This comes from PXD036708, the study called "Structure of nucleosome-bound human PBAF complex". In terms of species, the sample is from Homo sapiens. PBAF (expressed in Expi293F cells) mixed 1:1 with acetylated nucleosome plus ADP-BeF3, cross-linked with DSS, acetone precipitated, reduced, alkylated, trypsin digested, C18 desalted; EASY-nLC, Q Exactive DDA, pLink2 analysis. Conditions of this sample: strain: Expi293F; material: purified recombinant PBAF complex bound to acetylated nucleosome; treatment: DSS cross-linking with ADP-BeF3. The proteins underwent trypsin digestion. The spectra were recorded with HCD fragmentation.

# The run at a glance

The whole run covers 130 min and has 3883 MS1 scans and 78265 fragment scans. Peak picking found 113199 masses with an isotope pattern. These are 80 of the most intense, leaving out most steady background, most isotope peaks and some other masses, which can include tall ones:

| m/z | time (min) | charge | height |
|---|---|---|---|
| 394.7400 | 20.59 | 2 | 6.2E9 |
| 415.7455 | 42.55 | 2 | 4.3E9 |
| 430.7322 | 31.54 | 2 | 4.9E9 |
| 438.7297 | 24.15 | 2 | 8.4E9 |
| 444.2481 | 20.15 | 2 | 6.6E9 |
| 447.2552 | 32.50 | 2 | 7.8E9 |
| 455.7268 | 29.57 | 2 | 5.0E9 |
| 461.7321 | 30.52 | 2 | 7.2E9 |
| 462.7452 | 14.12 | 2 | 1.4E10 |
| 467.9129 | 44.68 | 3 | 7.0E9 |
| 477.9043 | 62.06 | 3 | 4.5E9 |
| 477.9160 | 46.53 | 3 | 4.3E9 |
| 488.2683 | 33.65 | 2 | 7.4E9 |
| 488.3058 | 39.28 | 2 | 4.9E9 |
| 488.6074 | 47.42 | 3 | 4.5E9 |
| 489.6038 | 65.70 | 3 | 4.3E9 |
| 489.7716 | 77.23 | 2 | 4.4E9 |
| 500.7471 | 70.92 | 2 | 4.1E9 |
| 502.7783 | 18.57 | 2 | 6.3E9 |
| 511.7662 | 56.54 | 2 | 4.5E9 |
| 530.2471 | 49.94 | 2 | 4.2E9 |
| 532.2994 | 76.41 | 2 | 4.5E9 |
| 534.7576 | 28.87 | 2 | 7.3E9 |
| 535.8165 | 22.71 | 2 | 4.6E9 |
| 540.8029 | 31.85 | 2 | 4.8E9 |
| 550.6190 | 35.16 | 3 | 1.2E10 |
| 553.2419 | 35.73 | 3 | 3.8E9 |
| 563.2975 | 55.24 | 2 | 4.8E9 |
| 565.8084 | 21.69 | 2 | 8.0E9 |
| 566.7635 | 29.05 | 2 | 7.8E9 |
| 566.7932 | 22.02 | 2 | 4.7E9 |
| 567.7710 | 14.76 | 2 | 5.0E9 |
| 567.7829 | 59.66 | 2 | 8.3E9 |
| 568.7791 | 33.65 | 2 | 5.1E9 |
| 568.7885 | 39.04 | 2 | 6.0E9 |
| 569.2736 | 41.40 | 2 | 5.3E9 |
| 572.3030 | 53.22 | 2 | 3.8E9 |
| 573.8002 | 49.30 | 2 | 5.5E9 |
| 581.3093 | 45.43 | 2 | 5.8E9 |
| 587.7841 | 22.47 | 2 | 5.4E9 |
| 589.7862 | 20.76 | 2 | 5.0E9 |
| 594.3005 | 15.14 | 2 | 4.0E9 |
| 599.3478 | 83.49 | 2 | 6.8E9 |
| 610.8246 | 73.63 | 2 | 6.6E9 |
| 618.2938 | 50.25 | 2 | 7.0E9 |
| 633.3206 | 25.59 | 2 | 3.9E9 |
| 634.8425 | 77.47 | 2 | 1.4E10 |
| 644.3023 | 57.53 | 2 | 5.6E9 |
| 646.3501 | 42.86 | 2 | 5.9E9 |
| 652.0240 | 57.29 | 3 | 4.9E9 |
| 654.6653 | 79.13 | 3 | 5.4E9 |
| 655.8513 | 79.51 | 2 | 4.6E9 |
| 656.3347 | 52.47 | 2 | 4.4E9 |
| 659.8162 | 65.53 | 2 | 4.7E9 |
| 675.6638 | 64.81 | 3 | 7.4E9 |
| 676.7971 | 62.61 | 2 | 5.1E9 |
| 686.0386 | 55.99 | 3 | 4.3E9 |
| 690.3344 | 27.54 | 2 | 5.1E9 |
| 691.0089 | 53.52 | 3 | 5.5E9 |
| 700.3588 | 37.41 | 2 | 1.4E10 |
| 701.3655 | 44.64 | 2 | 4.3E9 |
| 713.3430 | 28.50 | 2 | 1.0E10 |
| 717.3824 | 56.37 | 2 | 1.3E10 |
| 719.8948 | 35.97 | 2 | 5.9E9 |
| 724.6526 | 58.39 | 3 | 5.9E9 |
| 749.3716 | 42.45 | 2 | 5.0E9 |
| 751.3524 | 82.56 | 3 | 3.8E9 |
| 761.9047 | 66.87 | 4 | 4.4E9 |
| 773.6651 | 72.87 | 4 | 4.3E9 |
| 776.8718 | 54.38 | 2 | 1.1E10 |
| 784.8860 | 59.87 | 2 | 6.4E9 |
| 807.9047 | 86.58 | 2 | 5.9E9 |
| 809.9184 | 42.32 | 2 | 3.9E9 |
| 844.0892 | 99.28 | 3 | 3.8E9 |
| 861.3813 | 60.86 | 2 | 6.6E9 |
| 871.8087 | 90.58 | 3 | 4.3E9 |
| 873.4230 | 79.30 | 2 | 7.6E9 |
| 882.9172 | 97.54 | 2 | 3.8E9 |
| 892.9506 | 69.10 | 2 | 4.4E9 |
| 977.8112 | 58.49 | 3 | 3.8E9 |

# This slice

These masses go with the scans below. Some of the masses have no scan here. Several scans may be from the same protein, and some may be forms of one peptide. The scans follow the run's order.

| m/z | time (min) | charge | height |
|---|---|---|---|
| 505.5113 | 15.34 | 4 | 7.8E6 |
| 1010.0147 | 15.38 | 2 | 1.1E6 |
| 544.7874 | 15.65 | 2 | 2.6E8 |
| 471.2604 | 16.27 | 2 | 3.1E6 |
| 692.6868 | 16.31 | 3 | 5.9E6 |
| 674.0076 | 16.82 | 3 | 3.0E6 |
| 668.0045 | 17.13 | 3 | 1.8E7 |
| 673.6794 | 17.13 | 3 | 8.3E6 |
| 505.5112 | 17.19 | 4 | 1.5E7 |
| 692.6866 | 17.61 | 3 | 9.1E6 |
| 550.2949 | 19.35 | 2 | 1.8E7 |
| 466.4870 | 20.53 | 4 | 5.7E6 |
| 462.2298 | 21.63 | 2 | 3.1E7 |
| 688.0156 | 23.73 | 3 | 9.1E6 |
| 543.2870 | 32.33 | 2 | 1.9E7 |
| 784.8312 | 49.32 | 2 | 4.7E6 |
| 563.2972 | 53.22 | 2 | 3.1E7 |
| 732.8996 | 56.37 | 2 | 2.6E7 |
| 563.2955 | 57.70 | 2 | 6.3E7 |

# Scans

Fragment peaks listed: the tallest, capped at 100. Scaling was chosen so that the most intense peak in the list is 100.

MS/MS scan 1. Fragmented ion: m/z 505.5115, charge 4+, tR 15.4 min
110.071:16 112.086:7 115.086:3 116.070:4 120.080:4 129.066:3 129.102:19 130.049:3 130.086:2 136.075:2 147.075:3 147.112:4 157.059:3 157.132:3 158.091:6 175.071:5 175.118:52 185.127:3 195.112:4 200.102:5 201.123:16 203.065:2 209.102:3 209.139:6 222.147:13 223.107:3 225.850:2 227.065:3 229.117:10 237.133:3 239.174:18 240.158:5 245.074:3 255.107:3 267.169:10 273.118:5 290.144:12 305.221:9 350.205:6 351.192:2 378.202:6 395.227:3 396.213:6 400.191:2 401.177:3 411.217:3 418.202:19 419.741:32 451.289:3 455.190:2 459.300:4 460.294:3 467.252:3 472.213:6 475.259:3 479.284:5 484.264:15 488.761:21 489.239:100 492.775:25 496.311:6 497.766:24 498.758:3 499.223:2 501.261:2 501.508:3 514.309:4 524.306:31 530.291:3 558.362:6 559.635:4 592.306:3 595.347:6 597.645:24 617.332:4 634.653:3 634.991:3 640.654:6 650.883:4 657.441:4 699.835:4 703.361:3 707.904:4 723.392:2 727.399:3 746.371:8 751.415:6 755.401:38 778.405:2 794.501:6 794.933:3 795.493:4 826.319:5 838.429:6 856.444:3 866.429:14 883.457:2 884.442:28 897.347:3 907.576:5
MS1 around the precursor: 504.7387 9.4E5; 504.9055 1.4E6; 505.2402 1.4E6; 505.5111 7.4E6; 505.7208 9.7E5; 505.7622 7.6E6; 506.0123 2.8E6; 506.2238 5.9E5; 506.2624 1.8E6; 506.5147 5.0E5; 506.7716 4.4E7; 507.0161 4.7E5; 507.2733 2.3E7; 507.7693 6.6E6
Ion assignments: 175.118 [y1]; 459.300 [y4]; 558.362 [y5]; 657.441 [y6]; 794.501 [y7]; 907.576 [y8]; 650.883 [y12 2+]; 707.904 [y13 2+]; 751.415 [y14 2+]; 794.933 [y15 2+]; 530.291 [y15 3+]; 597.645 [y17 3+]; 640.654 [y18 3+]; 229.117 [b2]; 158.091 [y1-NH3]; 514.309 [y9-NH3 2+]; 201.123 [a2]; 501.261 [parent-NH3 4+]; 110.071 [immonium H]; 112.086 [immonium R-NH3]; 501.508 [parent-NH3 4+ isotope]
Sequence: VEDSSSNGQAHIHVVGVKR 99%

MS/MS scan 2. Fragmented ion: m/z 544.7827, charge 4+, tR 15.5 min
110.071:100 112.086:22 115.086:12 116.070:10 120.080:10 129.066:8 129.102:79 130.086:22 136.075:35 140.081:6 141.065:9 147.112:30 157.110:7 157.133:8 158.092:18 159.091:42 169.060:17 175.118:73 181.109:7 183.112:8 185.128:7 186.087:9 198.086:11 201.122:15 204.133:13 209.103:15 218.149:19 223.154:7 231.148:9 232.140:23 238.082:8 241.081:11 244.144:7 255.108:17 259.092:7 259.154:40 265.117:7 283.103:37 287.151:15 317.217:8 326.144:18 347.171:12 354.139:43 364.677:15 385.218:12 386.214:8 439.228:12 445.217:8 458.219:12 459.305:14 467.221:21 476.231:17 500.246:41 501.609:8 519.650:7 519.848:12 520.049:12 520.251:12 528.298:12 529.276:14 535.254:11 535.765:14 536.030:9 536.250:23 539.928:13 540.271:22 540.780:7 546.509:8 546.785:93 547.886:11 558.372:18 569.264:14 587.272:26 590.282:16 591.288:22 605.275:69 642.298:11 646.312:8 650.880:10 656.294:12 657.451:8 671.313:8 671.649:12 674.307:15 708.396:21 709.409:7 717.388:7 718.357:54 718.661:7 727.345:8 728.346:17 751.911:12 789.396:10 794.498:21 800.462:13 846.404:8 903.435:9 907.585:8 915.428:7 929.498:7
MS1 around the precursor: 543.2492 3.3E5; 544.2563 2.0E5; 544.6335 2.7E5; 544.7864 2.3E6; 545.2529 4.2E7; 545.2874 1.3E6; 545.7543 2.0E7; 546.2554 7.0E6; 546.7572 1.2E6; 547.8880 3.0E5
Compared with scan 1, the neutral mass is about 157.08 Da heavier. The peaks in common include scan 1's y1, y4, y5, y7, y8 and y12 2+.
Ion assignments: 175.118 [y1]; 459.305 [y4]; 558.372 [y5]; 794.498 [y7]; 907.585 [y8]; 650.880 [y12 2+]; 708.396 [y13 2+]; 751.911 [y14 2+]; 501.609 [y14 3+]; 385.218 [b3]; 500.246 [b4]; 587.272 [b5]; 674.307 [b6]; 157.110 [y1-H2O]; 158.092 [y1-NH3]; 120.080 [b2-NH3 2+]; 569.264 [b5-H2O]; 656.294 [b6-H2O]; 646.312 [a6]; 110.071 [immonium H]; 112.086 [immonium R-NH3]
Sequence: RVEDSSSN[+0.9840]GQAHIHVVGVKR 98%

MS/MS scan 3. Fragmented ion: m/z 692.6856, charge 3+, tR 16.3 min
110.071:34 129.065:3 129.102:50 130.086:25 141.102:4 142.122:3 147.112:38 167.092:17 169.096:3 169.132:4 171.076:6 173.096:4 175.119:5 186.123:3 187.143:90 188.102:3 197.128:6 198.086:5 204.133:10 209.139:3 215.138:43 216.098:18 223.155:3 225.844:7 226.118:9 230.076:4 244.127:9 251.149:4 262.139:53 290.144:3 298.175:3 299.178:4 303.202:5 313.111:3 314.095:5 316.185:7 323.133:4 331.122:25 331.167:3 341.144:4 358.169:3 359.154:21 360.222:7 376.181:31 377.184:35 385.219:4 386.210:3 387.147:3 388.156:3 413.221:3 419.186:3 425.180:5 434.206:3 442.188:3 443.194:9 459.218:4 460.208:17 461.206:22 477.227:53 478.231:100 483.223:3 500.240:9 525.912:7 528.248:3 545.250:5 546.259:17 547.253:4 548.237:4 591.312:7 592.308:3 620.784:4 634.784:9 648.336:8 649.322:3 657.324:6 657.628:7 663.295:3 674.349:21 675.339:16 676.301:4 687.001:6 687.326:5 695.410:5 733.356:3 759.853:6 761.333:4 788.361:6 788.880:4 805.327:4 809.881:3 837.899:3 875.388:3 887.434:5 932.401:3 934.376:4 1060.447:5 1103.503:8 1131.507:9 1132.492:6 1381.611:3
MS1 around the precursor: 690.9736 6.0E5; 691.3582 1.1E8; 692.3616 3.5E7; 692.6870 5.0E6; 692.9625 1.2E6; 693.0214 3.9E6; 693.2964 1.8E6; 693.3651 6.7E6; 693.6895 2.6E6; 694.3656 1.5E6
Ion assignments: 147.112 [y1]; 303.202 [y3]; 695.410 [y6]; 385.219 [b3]; 500.240 [b4]; 761.333 [b7]; 875.388 [b8]; 932.401 [b9]; 1060.447 [b10]; 1131.507 [b11]; 634.784 [b12 2+]; 788.361 [b14 2+]; 837.899 [b15 2+]; 887.434 [b16 2+]; 129.102 [y1-H2O]; 130.086 [y1-NH3]; 483.223 [b4-NH3]; 1103.503 [a11]; 110.071 [immonium H]
Sequence: RVEDSSSNGQAHIH[+57.0215]VVGVK 65%

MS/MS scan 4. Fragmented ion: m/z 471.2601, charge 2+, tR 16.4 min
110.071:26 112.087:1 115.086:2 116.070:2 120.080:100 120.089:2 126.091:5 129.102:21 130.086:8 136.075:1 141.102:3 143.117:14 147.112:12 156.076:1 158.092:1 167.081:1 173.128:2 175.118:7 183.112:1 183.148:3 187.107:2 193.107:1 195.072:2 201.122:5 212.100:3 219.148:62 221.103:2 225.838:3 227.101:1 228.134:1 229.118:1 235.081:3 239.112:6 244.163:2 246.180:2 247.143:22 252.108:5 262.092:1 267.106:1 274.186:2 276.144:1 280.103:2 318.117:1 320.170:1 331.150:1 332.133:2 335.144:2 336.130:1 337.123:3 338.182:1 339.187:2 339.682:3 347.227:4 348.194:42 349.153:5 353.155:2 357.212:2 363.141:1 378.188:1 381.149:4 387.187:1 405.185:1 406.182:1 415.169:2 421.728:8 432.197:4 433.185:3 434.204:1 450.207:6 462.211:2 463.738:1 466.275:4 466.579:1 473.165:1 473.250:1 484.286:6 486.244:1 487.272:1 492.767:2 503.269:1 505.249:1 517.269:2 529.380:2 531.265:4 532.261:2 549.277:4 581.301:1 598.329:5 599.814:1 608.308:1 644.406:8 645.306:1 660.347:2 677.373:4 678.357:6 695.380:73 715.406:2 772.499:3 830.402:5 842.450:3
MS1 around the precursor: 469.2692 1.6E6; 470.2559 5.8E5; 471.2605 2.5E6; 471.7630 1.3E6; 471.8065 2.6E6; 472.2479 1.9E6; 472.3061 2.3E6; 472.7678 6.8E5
Ion assignments: 147.112 [y1]; 246.180 [y2]; 347.227 [y3]; 484.286 [y4]; 598.329 [y5]; 695.380 [y6]; 348.194 [y6 2+]; 842.450 [y7]; 421.728 [y7 2+]; 247.143 [b2]; 129.102 [y1-H2O]; 130.086 [y1-NH3]; 466.275 [y4-H2O]; 581.301 [y5-NH3]; 677.373 [y6-H2O]; 678.357 [y6-NH3]; 339.187 [y6-H2O 2+]; 339.682 [y6-NH3 2+]; 219.148 [a2]; 173.128 [TV-CO internal]; 183.112 [TV-H2O internal]; 201.122 [TV internal]; 212.100 [PN internal]; 221.103 [HT-H2O internal]; 239.112 [HT internal]; 252.108 [NH internal]; 320.170 [HTV-H2O internal]; 335.144 [NHT-H2O internal]; 338.182 [HTV internal]; 353.155 [NHT internal]; 450.207 [PNHT internal]; 549.277 [PNHTV internal]; 110.071 [immonium H]; 120.080 [immonium F]
Sequence: VFPNHTVK 99%

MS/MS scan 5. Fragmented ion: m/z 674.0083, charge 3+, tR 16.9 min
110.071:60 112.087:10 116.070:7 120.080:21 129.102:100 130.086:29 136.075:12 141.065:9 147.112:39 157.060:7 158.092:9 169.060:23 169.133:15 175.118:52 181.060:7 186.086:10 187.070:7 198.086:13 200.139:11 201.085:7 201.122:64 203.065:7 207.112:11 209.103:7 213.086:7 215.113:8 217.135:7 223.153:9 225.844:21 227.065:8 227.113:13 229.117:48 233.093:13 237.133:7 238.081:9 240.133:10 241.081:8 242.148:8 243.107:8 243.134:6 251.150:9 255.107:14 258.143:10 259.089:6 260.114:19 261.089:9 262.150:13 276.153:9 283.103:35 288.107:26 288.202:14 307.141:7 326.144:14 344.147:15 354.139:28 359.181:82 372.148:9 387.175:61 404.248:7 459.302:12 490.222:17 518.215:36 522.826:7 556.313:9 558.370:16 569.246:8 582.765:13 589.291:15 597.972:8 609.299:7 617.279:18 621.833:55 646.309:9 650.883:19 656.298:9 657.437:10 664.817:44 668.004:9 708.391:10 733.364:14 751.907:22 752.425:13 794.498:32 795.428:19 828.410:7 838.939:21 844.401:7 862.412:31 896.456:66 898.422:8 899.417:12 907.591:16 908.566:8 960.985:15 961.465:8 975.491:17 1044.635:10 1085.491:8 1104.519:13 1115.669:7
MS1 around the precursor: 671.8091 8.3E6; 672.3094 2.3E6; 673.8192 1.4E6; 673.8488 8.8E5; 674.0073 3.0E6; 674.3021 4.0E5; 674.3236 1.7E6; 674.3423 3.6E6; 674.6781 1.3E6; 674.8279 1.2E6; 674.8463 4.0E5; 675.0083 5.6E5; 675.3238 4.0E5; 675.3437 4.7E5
Relative to scan 1, the neutral mass is about 0.99 Da heavier. Recurring here: that scan's b2, y1, y4, y5, y6, y7, y8 and y12 2+. Shifted by that mass, divided by the ion's charge: that scan's y13 2+ to 708.391, y14 2+ to 751.907, y15 2+ to 795.428, y17 3+ to 597.972.
Ion assignments: 175.118 [y1]; 459.302 [y4]; 558.370 [y5]; 657.437 [y6]; 794.498 [y7]; 907.591 [y8]; 1044.635 [y9]; 522.826 [y9 2+]; 1115.669 [y10]; 650.883 [y12 2+]; 708.391 [y13 2+]; 751.907 [y14 2+]; 795.428 [y15 2+]; 838.939 [y16 2+]; 896.456 [y17 2+]; 597.972 [y17 3+]; 960.985 [y18 2+]; 229.117 [b2]; 344.147 [b3]; 518.215 [b5]; 158.092 [y1-NH3]; 201.122 [a2]; 668.004 [parent-H2O 3+]; 372.148 [N[+0.9840]GQA internal]; 110.071 [immonium H]; 112.087 [immonium R-NH3]
Sequence: VEDSSSN[+0.9840]GQAHIHVVGVKR 99%

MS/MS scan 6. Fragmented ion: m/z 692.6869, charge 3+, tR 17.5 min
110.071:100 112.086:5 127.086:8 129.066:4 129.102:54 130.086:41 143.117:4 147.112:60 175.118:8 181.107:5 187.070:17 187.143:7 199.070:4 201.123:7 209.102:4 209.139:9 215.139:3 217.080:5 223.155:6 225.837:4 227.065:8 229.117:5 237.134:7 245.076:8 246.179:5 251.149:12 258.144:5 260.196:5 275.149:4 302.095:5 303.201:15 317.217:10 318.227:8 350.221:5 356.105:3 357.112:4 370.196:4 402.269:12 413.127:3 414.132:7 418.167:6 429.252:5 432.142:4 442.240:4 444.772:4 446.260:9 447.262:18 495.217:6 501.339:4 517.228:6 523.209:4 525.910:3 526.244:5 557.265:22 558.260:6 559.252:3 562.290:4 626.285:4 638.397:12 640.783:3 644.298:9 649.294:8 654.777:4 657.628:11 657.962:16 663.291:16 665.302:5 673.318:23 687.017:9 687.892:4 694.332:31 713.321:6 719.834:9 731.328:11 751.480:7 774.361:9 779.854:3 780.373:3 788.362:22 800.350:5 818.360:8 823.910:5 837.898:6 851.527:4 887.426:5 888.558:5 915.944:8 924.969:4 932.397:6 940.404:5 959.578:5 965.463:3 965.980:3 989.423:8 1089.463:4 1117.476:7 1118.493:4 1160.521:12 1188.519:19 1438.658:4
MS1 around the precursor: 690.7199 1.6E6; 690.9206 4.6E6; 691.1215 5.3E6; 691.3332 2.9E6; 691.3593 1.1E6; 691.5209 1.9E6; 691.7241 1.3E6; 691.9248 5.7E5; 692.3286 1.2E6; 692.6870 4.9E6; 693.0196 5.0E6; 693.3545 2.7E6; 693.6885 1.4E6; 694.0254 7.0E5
Ion assignments: 147.112 [y1]; 246.179 [y2]; 303.201 [y3]; 402.269 [y4]; 501.339 [y5]; 638.397 [y6]; 751.480 [y7]; 444.772 [y8 2+]; 959.578 [y9]; 442.240 [b3]; 557.265 [b4]; 644.298 [b5]; 731.328 [b6]; 818.360 [b7]; 932.397 [b8]; 989.423 [b9]; 495.217 [b9 2+]; 1117.476 [b10]; 1188.519 [b11]; 663.291 [b12 2+]; 1438.658 [b13]; 719.834 [b13 2+]; 788.362 [b14 2+]; 837.898 [b15 2+]; 887.426 [b16 2+]; 915.944 [b17 2+]; 129.102 [y1-H2O]; 130.086 [y1-NH3]; 626.285 [b5-H2O]; 713.321 [b6-H2O]; 800.350 [b7-H2O]; 654.777 [b12-NH3 2+]; 779.854 [b14-NH3 2+]; 1160.521 [a11]; 687.017 [parent-NH3 3+]; 181.107 [AH-CO internal]; 201.123 [VE-CO internal]; 209.102 [AH internal]; 209.139 [HV-CO internal]; 217.080 [ED-CO internal]; 223.155 [HI-CO internal]; 227.065 [ED-H2O internal]; 229.117 [VE internal]; 237.134 [HV internal]; 245.076 [ED internal]; 251.149 [HI internal]; 110.071 [immonium H]; 112.086 [immonium R-NH3]
Sequence: [+57.0215]-RVEDSSSNGQAHIHVVGVK 55% / RVE[+57.0215]DSSSNGQAHIHVVGVK 15%
These differ only in where the modification sits.

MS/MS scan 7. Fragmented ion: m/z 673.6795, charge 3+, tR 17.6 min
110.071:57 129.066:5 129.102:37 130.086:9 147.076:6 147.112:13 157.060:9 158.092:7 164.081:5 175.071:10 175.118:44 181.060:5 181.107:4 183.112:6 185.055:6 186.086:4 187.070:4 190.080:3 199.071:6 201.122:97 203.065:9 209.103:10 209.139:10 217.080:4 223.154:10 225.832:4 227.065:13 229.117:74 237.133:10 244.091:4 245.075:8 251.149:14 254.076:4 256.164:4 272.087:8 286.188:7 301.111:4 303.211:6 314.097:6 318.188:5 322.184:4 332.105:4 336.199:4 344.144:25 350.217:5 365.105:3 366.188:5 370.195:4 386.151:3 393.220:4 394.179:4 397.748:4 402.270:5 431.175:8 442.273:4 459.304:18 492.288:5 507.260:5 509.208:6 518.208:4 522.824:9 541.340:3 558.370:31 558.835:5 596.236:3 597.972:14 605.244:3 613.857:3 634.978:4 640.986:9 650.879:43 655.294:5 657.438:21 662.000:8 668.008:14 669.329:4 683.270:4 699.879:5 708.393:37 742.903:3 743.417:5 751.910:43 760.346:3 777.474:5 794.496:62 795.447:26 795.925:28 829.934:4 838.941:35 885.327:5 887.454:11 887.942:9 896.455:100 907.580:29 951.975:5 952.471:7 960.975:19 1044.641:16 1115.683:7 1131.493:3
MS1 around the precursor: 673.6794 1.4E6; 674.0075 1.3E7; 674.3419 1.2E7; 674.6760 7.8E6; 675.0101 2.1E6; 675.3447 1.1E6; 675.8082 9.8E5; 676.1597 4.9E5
The same neutral mass as scan 1, at another charge, but 2 min later. The peaks in common include scan 1's b2, y1, y4, y5, y6, y7, y8 and y12 2+.
Ion assignments: 175.118 [y1]; 303.211 [y2]; 459.304 [y4]; 558.370 [y5]; 657.438 [y6]; 794.496 [y7]; 397.748 [y7 2+]; 907.580 [y8]; 1044.641 [y9]; 522.824 [y9 2+]; 1115.683 [y10]; 650.879 [y12 2+]; 229.117 [b2]; 344.144 [b3]; 431.175 [b4]; 518.208 [b5]; 605.244 [b6]; 158.092 [y1-NH3]; 286.188 [y2-NH3]; 442.273 [y4-NH3]; 541.340 [y5-NH3]; 777.474 [y7-NH3]; 613.857 [y11-NH3 2+]; 742.903 [y14-NH3 2+]; 829.934 [y16-NH3 2+]; 887.454 [y17-NH3 2+]; 951.975 [y18-NH3 2+]; 201.122 [a2]; 668.008 [parent-NH3 3+]; 147.076 [SS-CO internal]; 157.060 [SS-H2O internal]; 175.071 [SS internal]; 181.107 [AH-CO internal]; 185.055 [DS-H2O internal]; 186.086 [GQ internal]; 203.065 [DS internal]; 209.103 [AH internal]; 209.139 [HV-CO internal]; 217.080 [ED-CO internal]; 223.154 [HI-CO internal]; 227.065 [ED-H2O internal]; 237.133 [HV internal]; 245.075 [ED internal]; 251.149 [HI internal]; 256.164 [VVG internal]; 314.097 [EDS-H2O internal]; 322.184 [AHI internal]; 332.105 [EDS internal]; 336.199 [HVV internal]; 350.217 [IHV internal]; 394.179 [GQAH internal]; 110.071 [immonium H]; 952.471 [y18-NH3 2+ isotope]
Sequence: VEDSSSNGQAHIHVVGVKR 99%

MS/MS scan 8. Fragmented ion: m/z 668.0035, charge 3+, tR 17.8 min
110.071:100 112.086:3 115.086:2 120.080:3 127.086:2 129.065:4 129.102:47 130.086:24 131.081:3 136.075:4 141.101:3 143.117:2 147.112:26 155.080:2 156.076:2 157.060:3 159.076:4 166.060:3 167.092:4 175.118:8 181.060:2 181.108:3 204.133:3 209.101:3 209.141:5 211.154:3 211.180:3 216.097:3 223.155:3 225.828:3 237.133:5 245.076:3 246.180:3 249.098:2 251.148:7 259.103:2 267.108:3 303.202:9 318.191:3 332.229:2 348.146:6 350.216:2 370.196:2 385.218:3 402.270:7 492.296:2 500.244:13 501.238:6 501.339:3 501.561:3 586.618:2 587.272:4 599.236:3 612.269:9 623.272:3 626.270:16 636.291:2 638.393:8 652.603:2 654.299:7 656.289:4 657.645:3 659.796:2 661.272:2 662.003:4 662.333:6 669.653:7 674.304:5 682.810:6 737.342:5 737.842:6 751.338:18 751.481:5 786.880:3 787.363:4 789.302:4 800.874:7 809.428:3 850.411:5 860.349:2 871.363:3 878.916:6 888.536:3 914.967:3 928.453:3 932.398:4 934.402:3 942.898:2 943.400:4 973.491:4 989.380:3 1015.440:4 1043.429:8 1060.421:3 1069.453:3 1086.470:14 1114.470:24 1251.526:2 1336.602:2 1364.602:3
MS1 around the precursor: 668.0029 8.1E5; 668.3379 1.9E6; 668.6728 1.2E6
Against scan 2, the neutral mass is about 174.11 Da lighter. Recurring here: scan 2's b3, b4, b5 and b6.
Ion assignments: 147.112 [y1]; 246.180 [y2]; 303.202 [y3]; 402.270 [y4]; 501.339 [y5]; 638.393 [y6]; 751.481 [y7]; 888.536 [y8]; 385.218 [b3]; 500.244 [b4]; 587.272 [b5]; 674.304 [b6]; 932.398 [b9]; 1043.429 [b10]; 1114.470 [b11]; 1251.526 [b12]; 626.270 [b12 2+]; 1364.602 [b13]; 682.810 [b13 2+]; 751.338 [b14 2+]; 800.874 [b15 2+]; 850.411 [b16 2+]; 878.916 [b17 2+]; 928.453 [b18 2+]; 129.102 [y1-H2O]; 130.086 [y1-NH3]; 120.080 [b2-NH3 2+]; 656.289 [b6-H2O]; 1015.440 [a10]; 1086.470 [a11]; 662.003 [parent-H2O 3+]; 662.333 [parent-NH3 3+]; 181.108 [AH-CO internal]; 209.101 [AH internal]; 223.155 [HI-CO internal]; 237.133 [HV internal]; 245.076 [ED internal]; 251.148 [HI internal]; 259.103 [SNG internal]; 350.216 [IHV internal]; 110.071 [immonium H]; 112.086 [immonium R-NH3]
Sequence: RVEDSSSNGQ[-17.0265]AHIHVVGVK 55% / RVEDSSSN[-17.0265]GQAHIHVVGVK 15%
These differ only in where the modification sits.

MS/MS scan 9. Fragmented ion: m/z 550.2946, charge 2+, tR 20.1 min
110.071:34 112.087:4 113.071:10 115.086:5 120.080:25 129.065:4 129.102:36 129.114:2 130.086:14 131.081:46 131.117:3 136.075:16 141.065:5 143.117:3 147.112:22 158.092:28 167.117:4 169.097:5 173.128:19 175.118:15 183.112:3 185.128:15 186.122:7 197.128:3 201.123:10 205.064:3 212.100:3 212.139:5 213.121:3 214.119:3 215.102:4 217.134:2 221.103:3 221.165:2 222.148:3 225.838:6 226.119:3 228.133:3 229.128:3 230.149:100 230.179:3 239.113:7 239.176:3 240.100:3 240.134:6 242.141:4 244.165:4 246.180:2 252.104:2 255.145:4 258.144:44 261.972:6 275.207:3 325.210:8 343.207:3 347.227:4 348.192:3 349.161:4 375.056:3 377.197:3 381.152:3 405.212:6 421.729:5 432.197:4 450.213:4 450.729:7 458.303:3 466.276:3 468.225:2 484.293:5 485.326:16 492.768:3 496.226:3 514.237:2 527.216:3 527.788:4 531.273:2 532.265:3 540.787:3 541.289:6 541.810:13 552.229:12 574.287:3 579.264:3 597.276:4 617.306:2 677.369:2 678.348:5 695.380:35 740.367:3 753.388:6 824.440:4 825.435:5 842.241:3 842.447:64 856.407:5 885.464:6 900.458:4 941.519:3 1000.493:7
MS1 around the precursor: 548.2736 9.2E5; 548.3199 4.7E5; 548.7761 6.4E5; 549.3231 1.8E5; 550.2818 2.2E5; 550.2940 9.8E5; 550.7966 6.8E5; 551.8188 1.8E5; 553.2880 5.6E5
Against scan 4, the neutral mass is about 158.07 Da heavier. Shared peaks include that scan's y1, y2, y3, y4, y6, y6 2+, y7 and y7 2+. Shifted by that mass: that scan's b2 to 405.212 (b3 here).
Ion assignments: 147.112 [y1]; 246.180 [y2]; 347.227 [y3]; 484.293 [y4]; 695.380 [y6]; 348.192 [y6 2+]; 842.447 [y7]; 421.729 [y7 2+]; 941.519 [y8]; 258.144 [b2]; 405.212 [b3]; 129.102 [y1-H2O]; 130.086 [y1-NH3]; 466.276 [y4-H2O]; 677.369 [y6-H2O]; 678.348 [y6-NH3]; 824.440 [y7-H2O]; 240.134 [b2-H2O]; 131.081 [a1]; 230.149 [a2]; 541.289 [parent-H2O 2+]; 173.128 [TV-CO internal]; 183.112 [TV-H2O internal]; 201.123 [TV internal]; 212.100 [PN internal]; 221.103 [HT-H2O internal]; 239.113 [HT internal]; 349.161 [PNH internal]; 496.226 [FPNH internal]; 110.071 [immonium H]; 120.080 [immonium F]
Sequence: [+57.0215]-TVFPNHTVK 85%

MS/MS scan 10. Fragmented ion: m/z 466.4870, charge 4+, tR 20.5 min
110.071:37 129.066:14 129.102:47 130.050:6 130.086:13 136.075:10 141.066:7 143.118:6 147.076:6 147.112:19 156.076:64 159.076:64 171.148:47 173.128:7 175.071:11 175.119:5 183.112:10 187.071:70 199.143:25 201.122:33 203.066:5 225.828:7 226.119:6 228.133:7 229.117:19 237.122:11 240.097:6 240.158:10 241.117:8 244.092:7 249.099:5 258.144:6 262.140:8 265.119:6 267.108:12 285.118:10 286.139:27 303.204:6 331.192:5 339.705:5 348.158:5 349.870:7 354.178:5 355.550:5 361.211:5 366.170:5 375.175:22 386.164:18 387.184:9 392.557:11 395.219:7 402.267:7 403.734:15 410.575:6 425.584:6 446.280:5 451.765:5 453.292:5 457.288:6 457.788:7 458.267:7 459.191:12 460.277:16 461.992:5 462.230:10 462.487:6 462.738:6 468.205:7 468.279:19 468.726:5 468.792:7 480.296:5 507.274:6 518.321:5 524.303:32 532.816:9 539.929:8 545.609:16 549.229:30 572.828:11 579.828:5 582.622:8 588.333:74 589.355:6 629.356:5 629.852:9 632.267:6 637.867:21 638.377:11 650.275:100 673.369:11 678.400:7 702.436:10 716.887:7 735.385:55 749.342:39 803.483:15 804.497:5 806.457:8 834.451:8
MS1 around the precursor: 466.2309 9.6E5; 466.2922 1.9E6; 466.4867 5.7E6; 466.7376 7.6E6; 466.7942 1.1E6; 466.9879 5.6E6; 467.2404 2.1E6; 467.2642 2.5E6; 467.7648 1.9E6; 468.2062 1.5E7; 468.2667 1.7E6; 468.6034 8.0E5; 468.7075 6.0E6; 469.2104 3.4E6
Compared with scan 7, the neutral mass is about 156.10 Da lighter. Recurring here: that scan's b2. Moved by the same mass, divided by the ion's charge: scan 7's y2 to 147.112 (y1 here), y4 to 303.204 (y3 here), y5 to 402.267 (y4 here), y12 2+ to 572.828 (y11 2+ here).
Ion assignments: 147.112 [y1]; 303.204 [y3]; 402.267 [y4]; 480.296 [y9 2+]; 572.828 [y11 2+]; 629.852 [y12 2+]; 673.369 [y13 2+]; 716.887 [y14 2+]; 507.274 [y15 3+]; 545.609 [y16 3+]; 229.117 [b2]; 539.929 [b16 3+]; 129.102 [y1-H2O]; 130.086 [y1-NH3]; 201.122 [a2]; 461.992 [parent-H2O 4+]; 462.230 [parent-NH3 4+]; 110.071 [immonium H]
Sequence: VEDSSSNGQAHIHVVGVK 99%

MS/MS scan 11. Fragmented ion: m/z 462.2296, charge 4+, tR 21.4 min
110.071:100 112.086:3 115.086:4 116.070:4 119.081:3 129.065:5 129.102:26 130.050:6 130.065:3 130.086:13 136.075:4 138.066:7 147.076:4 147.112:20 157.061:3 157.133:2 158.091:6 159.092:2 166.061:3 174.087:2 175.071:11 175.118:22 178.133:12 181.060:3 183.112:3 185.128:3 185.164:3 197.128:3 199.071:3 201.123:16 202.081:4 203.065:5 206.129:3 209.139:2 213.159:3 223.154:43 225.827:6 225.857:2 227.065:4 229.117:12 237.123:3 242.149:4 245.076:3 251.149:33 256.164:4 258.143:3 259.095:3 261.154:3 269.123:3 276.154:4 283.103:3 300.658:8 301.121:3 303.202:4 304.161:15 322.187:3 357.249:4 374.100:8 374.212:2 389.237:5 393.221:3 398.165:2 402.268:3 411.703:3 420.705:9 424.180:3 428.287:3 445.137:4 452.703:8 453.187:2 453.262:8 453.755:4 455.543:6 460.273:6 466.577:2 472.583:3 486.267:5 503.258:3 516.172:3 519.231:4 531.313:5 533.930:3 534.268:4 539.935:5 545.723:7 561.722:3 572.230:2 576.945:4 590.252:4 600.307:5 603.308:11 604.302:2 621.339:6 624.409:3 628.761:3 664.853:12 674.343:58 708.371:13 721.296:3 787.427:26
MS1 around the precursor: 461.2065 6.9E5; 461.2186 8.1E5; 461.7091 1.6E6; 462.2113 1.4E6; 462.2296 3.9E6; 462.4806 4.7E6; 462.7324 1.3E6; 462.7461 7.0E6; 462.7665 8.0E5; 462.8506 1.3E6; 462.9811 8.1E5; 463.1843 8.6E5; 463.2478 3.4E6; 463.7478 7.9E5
Ion assignments: 147.112 [y1]; 303.202 [y3]; 402.268 [y4]; 621.339 [y12 2+]; 664.853 [y13 2+]; 708.371 [y14 2+]; 472.583 [y14 3+]; 539.935 [y16 3+]; 229.117 [b2]; 129.102 [y1-H2O]; 130.086 [y1-NH3]; 201.123 [a2]; 256.164 [VVG internal]; 283.103 [N[-17.0265]GQ internal]; 322.187 [AHI internal]; 393.221 [HVVG internal]; 110.071 [immonium H]
Sequence: VEDSSSN[-17.0265]GQAHIHVVGVK 25% / VEDSSSNGQ[-17.0265]AHIHVVGVK 10%
These differ only in where the modification sits.

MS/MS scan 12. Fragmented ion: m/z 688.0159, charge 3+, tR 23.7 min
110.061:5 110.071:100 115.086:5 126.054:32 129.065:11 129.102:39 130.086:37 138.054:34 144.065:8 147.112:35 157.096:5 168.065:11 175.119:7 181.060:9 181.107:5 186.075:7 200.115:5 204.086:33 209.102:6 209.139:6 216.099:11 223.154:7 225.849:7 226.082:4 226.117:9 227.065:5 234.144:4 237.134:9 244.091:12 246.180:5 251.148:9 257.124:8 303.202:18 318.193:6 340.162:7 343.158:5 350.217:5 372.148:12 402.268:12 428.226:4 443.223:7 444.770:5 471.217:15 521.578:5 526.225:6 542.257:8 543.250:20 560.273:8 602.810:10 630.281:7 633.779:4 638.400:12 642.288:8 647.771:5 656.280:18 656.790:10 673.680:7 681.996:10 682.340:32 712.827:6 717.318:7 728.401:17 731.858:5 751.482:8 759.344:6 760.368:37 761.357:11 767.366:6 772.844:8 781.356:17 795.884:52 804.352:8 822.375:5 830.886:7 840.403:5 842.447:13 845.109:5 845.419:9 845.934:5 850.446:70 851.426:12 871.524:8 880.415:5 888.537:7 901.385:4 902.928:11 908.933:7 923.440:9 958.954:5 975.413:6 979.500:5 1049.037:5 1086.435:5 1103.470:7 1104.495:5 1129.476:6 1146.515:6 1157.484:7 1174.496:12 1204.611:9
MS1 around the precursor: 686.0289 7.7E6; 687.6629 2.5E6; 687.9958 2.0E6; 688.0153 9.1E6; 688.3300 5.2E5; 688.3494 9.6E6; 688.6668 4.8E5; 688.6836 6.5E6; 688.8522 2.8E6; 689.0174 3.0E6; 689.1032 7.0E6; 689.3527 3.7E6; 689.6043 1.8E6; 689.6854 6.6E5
Compared with scan 10, the neutral mass is about 199.11 Da heavier. Shared peaks include that scan's y1, y3 and y4. Moved by the same mass: that scan's b2 to 428.226 (b3 here).
Ion assignments: 147.112 [y1]; 246.180 [y2]; 303.202 [y3]; 402.268 [y4]; 638.400 [y6]; 751.482 [y7]; 888.537 [y8]; 444.770 [y8 2+]; 200.115 [b1]; 428.226 [b3]; 543.250 [b4]; 630.281 [b5]; 717.318 [b6]; 804.352 [b7]; 975.413 [b9]; 1103.470 [b10]; 1174.496 [b11]; 656.280 [b12 2+]; 712.827 [b13 2+]; 781.356 [b14 2+]; 830.886 [b15 2+]; 880.415 [b16 2+]; 908.933 [b17 2+]; 129.102 [y1-H2O]; 130.086 [y1-NH3]; 871.524 [y8-NH3]; 526.225 [b4-NH3]; 1086.435 [b10-NH3]; 1157.484 [b11-NH3]; 647.771 [b12-NH3 2+]; 772.844 [b14-NH3 2+]; 822.375 [b15-NH3 2+]; 1146.515 [a11]; 682.340 [parent-NH3 3+]; 257.124 [GQA internal]; 350.217 [IHV internal]; 110.071 [immonium H]
Sequence: [+43.0058]-RVEDSSSNGQAHIHVVGVK 80%

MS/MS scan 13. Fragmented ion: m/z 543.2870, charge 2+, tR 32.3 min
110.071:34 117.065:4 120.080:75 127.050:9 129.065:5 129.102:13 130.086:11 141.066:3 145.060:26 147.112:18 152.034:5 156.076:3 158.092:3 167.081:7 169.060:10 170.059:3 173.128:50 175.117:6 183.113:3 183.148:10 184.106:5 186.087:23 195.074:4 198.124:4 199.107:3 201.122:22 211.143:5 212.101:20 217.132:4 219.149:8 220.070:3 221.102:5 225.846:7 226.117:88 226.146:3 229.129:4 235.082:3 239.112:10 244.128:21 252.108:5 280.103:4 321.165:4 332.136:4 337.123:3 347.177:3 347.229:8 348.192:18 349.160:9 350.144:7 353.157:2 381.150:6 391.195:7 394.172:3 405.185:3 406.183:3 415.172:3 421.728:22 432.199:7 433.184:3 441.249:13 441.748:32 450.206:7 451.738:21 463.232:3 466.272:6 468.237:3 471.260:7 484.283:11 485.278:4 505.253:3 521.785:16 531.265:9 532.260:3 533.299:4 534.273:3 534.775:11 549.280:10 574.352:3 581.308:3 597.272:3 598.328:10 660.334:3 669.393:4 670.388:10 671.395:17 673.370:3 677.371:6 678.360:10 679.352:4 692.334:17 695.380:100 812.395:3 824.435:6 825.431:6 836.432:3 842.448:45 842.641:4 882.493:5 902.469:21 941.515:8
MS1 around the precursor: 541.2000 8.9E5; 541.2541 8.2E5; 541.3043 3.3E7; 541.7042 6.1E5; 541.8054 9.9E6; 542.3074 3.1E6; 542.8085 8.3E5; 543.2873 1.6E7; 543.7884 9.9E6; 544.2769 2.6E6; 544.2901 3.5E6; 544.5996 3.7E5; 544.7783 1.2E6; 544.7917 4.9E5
Compared with scan 9, the neutral mass is about 14.02 Da lighter. Shared peaks include scan 9's y1, y3, y4, y6, y6 2+, y7, y7 2+ and y8. Shifted by that mass: scan 9's b2 to 244.128, b3 to 391.195.
Ion assignments: 147.112 [y1]; 347.229 [y3]; 484.283 [y4]; 598.328 [y5]; 695.380 [y6]; 348.192 [y6 2+]; 842.448 [y7]; 421.728 [y7 2+]; 941.515 [y8]; 471.260 [y8 2+]; 145.060 [b1]; 244.128 [b2]; 391.195 [b3]; 129.102 [y1-H2O]; 130.086 [y1-NH3]; 466.272 [y4-H2O]; 677.371 [y6-H2O]; 678.360 [y6-NH3]; 824.435 [y7-H2O]; 226.117 [b2-H2O]; 117.065 [a1]; 534.775 [parent-NH3 2+]; 173.128 [TV-CO internal]; 183.113 [TV-H2O internal]; 184.106 [PN-CO internal]; 201.122 [TV internal]; 212.101 [PN internal]; 221.102 [HT-H2O internal]; 239.112 [HT internal]; 252.108 [NH internal]; 349.160 [PNH internal]; 353.157 [NHT internal]; 450.206 [PNHT internal]; 110.071 [immonium H]; 120.080 [immonium F]; 825.431 [y7-H2O isotope]
Sequence: [+43.0058]-TVFPNHTVK 85%

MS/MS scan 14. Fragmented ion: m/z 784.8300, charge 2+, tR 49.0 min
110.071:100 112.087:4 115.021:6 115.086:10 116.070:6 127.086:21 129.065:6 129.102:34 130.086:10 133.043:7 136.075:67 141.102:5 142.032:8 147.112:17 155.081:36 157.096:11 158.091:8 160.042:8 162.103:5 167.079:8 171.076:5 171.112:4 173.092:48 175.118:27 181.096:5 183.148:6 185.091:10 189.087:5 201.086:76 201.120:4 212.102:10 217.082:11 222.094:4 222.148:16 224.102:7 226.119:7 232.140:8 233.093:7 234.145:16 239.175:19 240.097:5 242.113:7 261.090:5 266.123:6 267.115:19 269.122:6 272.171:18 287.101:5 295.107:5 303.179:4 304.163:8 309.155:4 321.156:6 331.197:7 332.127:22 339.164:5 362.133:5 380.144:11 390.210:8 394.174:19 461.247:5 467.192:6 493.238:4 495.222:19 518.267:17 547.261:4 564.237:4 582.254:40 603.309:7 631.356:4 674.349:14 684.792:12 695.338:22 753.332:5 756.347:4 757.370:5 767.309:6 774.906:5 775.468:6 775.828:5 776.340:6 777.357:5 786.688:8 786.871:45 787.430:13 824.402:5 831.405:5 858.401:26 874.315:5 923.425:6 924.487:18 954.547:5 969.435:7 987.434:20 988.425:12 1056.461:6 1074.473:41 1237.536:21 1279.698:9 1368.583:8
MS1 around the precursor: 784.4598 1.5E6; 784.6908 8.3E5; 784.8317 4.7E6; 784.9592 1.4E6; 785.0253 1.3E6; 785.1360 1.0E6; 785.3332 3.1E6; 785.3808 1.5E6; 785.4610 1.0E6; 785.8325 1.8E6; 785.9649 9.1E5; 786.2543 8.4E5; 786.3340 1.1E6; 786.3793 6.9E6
Ion assignments: 147.112 [y1]; 234.145 [y2]; 394.174 [y3]; 495.222 [y4]; 582.254 [y5]; 695.338 [y6]; 858.401 [y7]; 987.434 [y8]; 1074.473 [y9]; 1237.536 [y10]; 1368.583 [y11]; 684.792 [y11 2+]; 201.086 [b2]; 332.127 [b3]; 129.102 [y1-H2O]; 130.086 [y1-NH3]; 564.237 [y5-H2O]; 339.164 [y6-H2O 2+]; 969.435 [y8-H2O]; 1056.461 [y9-H2O]; 173.092 [a2]; 775.828 [parent-H2O 2+]; 362.133 [YSE-H2O internal]; 380.144 [YSE internal]; 133.043 [immonium C(cam)]; 136.075 [immonium Y]
Sequence: AEMYSEYLSTC[+57.0215]SK 99%

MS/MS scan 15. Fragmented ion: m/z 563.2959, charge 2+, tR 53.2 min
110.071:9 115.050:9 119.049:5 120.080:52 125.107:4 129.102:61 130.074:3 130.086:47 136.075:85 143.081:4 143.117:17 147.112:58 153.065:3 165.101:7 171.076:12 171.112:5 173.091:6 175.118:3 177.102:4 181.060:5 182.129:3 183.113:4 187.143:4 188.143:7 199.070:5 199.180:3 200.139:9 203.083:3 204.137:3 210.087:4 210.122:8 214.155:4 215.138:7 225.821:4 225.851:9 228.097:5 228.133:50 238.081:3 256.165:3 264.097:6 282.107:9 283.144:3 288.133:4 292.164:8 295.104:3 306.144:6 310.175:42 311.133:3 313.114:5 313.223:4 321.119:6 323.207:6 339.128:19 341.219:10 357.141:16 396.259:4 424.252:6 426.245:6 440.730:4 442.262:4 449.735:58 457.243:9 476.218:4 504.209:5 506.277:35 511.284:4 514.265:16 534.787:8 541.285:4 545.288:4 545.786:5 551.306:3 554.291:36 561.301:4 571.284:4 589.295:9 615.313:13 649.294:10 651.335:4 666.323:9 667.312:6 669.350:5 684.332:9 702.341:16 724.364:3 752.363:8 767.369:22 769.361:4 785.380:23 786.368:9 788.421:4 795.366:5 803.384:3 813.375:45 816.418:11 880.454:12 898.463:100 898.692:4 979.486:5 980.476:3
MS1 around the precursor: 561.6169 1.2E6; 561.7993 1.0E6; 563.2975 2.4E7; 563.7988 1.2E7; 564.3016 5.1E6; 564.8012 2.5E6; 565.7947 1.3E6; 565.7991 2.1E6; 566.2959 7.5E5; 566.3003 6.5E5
Ion assignments: 147.112 [y1]; 310.175 [y2]; 457.243 [y3]; 514.265 [y4]; 615.313 [y5]; 684.332 [y6]; 785.380 [y7]; 898.463 [y8]; 449.735 [y8 2+]; 506.277 [y9 2+]; 534.787 [y10 2+]; 115.050 [b2]; 228.133 [b3]; 341.219 [b4]; 442.262 [b5]; 511.284 [b6]; 669.350 [b8]; 816.418 [b9]; 979.486 [b10]; 129.102 [y1-H2O]; 130.086 [y1-NH3]; 292.164 [y2-H2O]; 666.323 [y6-H2O]; 667.312 [y6-NH3]; 767.369 [y7-H2O]; 880.454 [y8-H2O]; 440.730 [y8-H2O 2+]; 210.122 [b3-H2O]; 323.207 [b4-H2O]; 424.252 [b5-H2O]; 200.139 [a3]; 313.223 [a4]; 554.291 [parent-H2O 2+]; 143.081 [TS[-18.0106]-CO internal]; 143.117 [GI-CO internal]; 153.065 [TS[-18.0106]-H2O internal]; 171.076 [TS[-18.0106] internal]; 171.112 [GI internal]; 187.143 [LT-CO internal]; 210.087 [S[-18.0106]TG-H2O internal]; 215.138 [LT internal]; 228.097 [S[-18.0106]TG internal]; 288.133 [TGF-H2O internal]; 306.144 [TGF internal]; 120.080 [immonium F]; 136.075 [immonium Y]
Sequence: GGILTS[-18.0106]TGFYK 50% / GGILT[-18.0106]STGFYK 40%
These differ only in where the modification sits.

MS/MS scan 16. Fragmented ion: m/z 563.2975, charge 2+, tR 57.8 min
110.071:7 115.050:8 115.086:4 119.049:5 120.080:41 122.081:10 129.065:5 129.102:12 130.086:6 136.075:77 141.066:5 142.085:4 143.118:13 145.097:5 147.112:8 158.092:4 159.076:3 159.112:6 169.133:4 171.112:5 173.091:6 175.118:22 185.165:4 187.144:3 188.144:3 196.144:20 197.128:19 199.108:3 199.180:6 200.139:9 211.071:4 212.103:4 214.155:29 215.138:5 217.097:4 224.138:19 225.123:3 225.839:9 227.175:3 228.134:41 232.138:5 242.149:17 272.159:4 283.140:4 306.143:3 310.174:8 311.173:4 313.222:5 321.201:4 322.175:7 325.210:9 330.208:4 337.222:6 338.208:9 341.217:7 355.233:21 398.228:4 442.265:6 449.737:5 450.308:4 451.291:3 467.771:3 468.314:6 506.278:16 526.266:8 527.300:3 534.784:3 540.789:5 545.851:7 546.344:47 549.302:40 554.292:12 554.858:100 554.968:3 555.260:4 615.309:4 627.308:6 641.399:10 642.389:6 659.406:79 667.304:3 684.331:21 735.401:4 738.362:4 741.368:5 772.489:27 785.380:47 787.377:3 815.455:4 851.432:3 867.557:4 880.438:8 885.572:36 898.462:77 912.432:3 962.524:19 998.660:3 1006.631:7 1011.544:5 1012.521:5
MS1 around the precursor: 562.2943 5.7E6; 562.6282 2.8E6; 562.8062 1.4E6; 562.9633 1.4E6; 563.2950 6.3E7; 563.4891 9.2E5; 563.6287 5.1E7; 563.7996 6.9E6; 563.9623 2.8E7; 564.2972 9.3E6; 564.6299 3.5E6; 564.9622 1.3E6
Ion assignments: 147.112 [y1]; 310.174 [y2]; 615.309 [y5]; 684.331 [y6]; 785.380 [y7]; 898.462 [y8]; 449.737 [y8 2+]; 1011.544 [y9]; 506.278 [y9 2+]; 534.784 [y10 2+]; 115.050 [b2]; 228.134 [b3]; 341.217 [b4]; 442.265 [b5]; 129.102 [y1-H2O]; 130.086 [y1-NH3]; 667.304 [y6-NH3]; 200.139 [a3]; 313.222 [a4]; 554.292 [parent-H2O 2+]; 306.143 [TGF internal]; 120.080 [immonium F]; 136.075 [immonium Y]
Sequence: GGILTS[-18.0106]TGFYK 85%

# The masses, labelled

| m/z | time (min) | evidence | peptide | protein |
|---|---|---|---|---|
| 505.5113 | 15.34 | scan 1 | VEDSSSNGQAHIHVVGVKR | ARID2 |
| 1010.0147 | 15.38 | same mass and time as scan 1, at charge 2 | VEDSSSNGQAHIHVVGVKR | ARID2 |
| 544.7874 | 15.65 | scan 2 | RVEDSSSN[+0.9840]GQAHIHVVGVKR | ARID2 |
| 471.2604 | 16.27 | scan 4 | VFPNHTVK | ARID2 |
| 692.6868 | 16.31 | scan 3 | RVEDSSSNGQAHIH[+57.0215]VVGVK (uncertain) | ARID2, if the peptide is right |
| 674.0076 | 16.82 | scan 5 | VEDSSSN[+0.9840]GQAHIHVVGVKR | ARID2 |
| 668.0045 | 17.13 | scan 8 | RVEDSSSNGQ[-17.0265]AHIHVVGVK (uncertain) | ARID2, if the peptide is right |
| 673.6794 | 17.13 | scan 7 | VEDSSSNGQAHIHVVGVKR | ARID2 |
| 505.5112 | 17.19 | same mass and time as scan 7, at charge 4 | VEDSSSNGQAHIHVVGVKR | ARID2 |
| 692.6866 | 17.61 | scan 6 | [+57.0215]-RVEDSSSNGQAHIHVVGVK (uncertain) | ARID2, if the peptide is right |
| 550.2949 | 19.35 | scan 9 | [+57.0215]-TVFPNHTVK | ARID2 |
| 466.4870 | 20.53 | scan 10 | VEDSSSNGQAHIHVVGVK | ARID2 |
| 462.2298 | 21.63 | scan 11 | VEDSSSN[-17.0265]GQAHIHVVGVK (only a guess) | ARID2, if the peptide is right |
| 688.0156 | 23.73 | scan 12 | [+43.0058]-RVEDSSSNGQAHIHVVGVK (uncertain) | ARID2, if the peptide is right |
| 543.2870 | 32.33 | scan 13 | [+43.0058]-TVFPNHTVK | ARID2 |
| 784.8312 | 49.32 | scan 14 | AEMYSEYLSTC[+57.0215]SK | ARID2 |
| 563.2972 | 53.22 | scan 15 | GGILTS[-18.0106]TGFYK (site uncertain) | ARID2 |
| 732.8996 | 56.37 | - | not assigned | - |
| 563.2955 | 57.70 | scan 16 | GGILTS[-18.0106]TGFYK | ARID2 |

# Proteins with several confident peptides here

- Scans 1, 2, 4, 5, 7, 9, 10, 13, 14, 15 and 16: 7 peptides of AT-rich interactive domain-containing protein 2 (ARID2, Q68CP9). These scans cover residues 543-555, 559-569 and 573-601 of its 1835 residues. Scans 3, 6, 8, 11 and 12 may belong here too.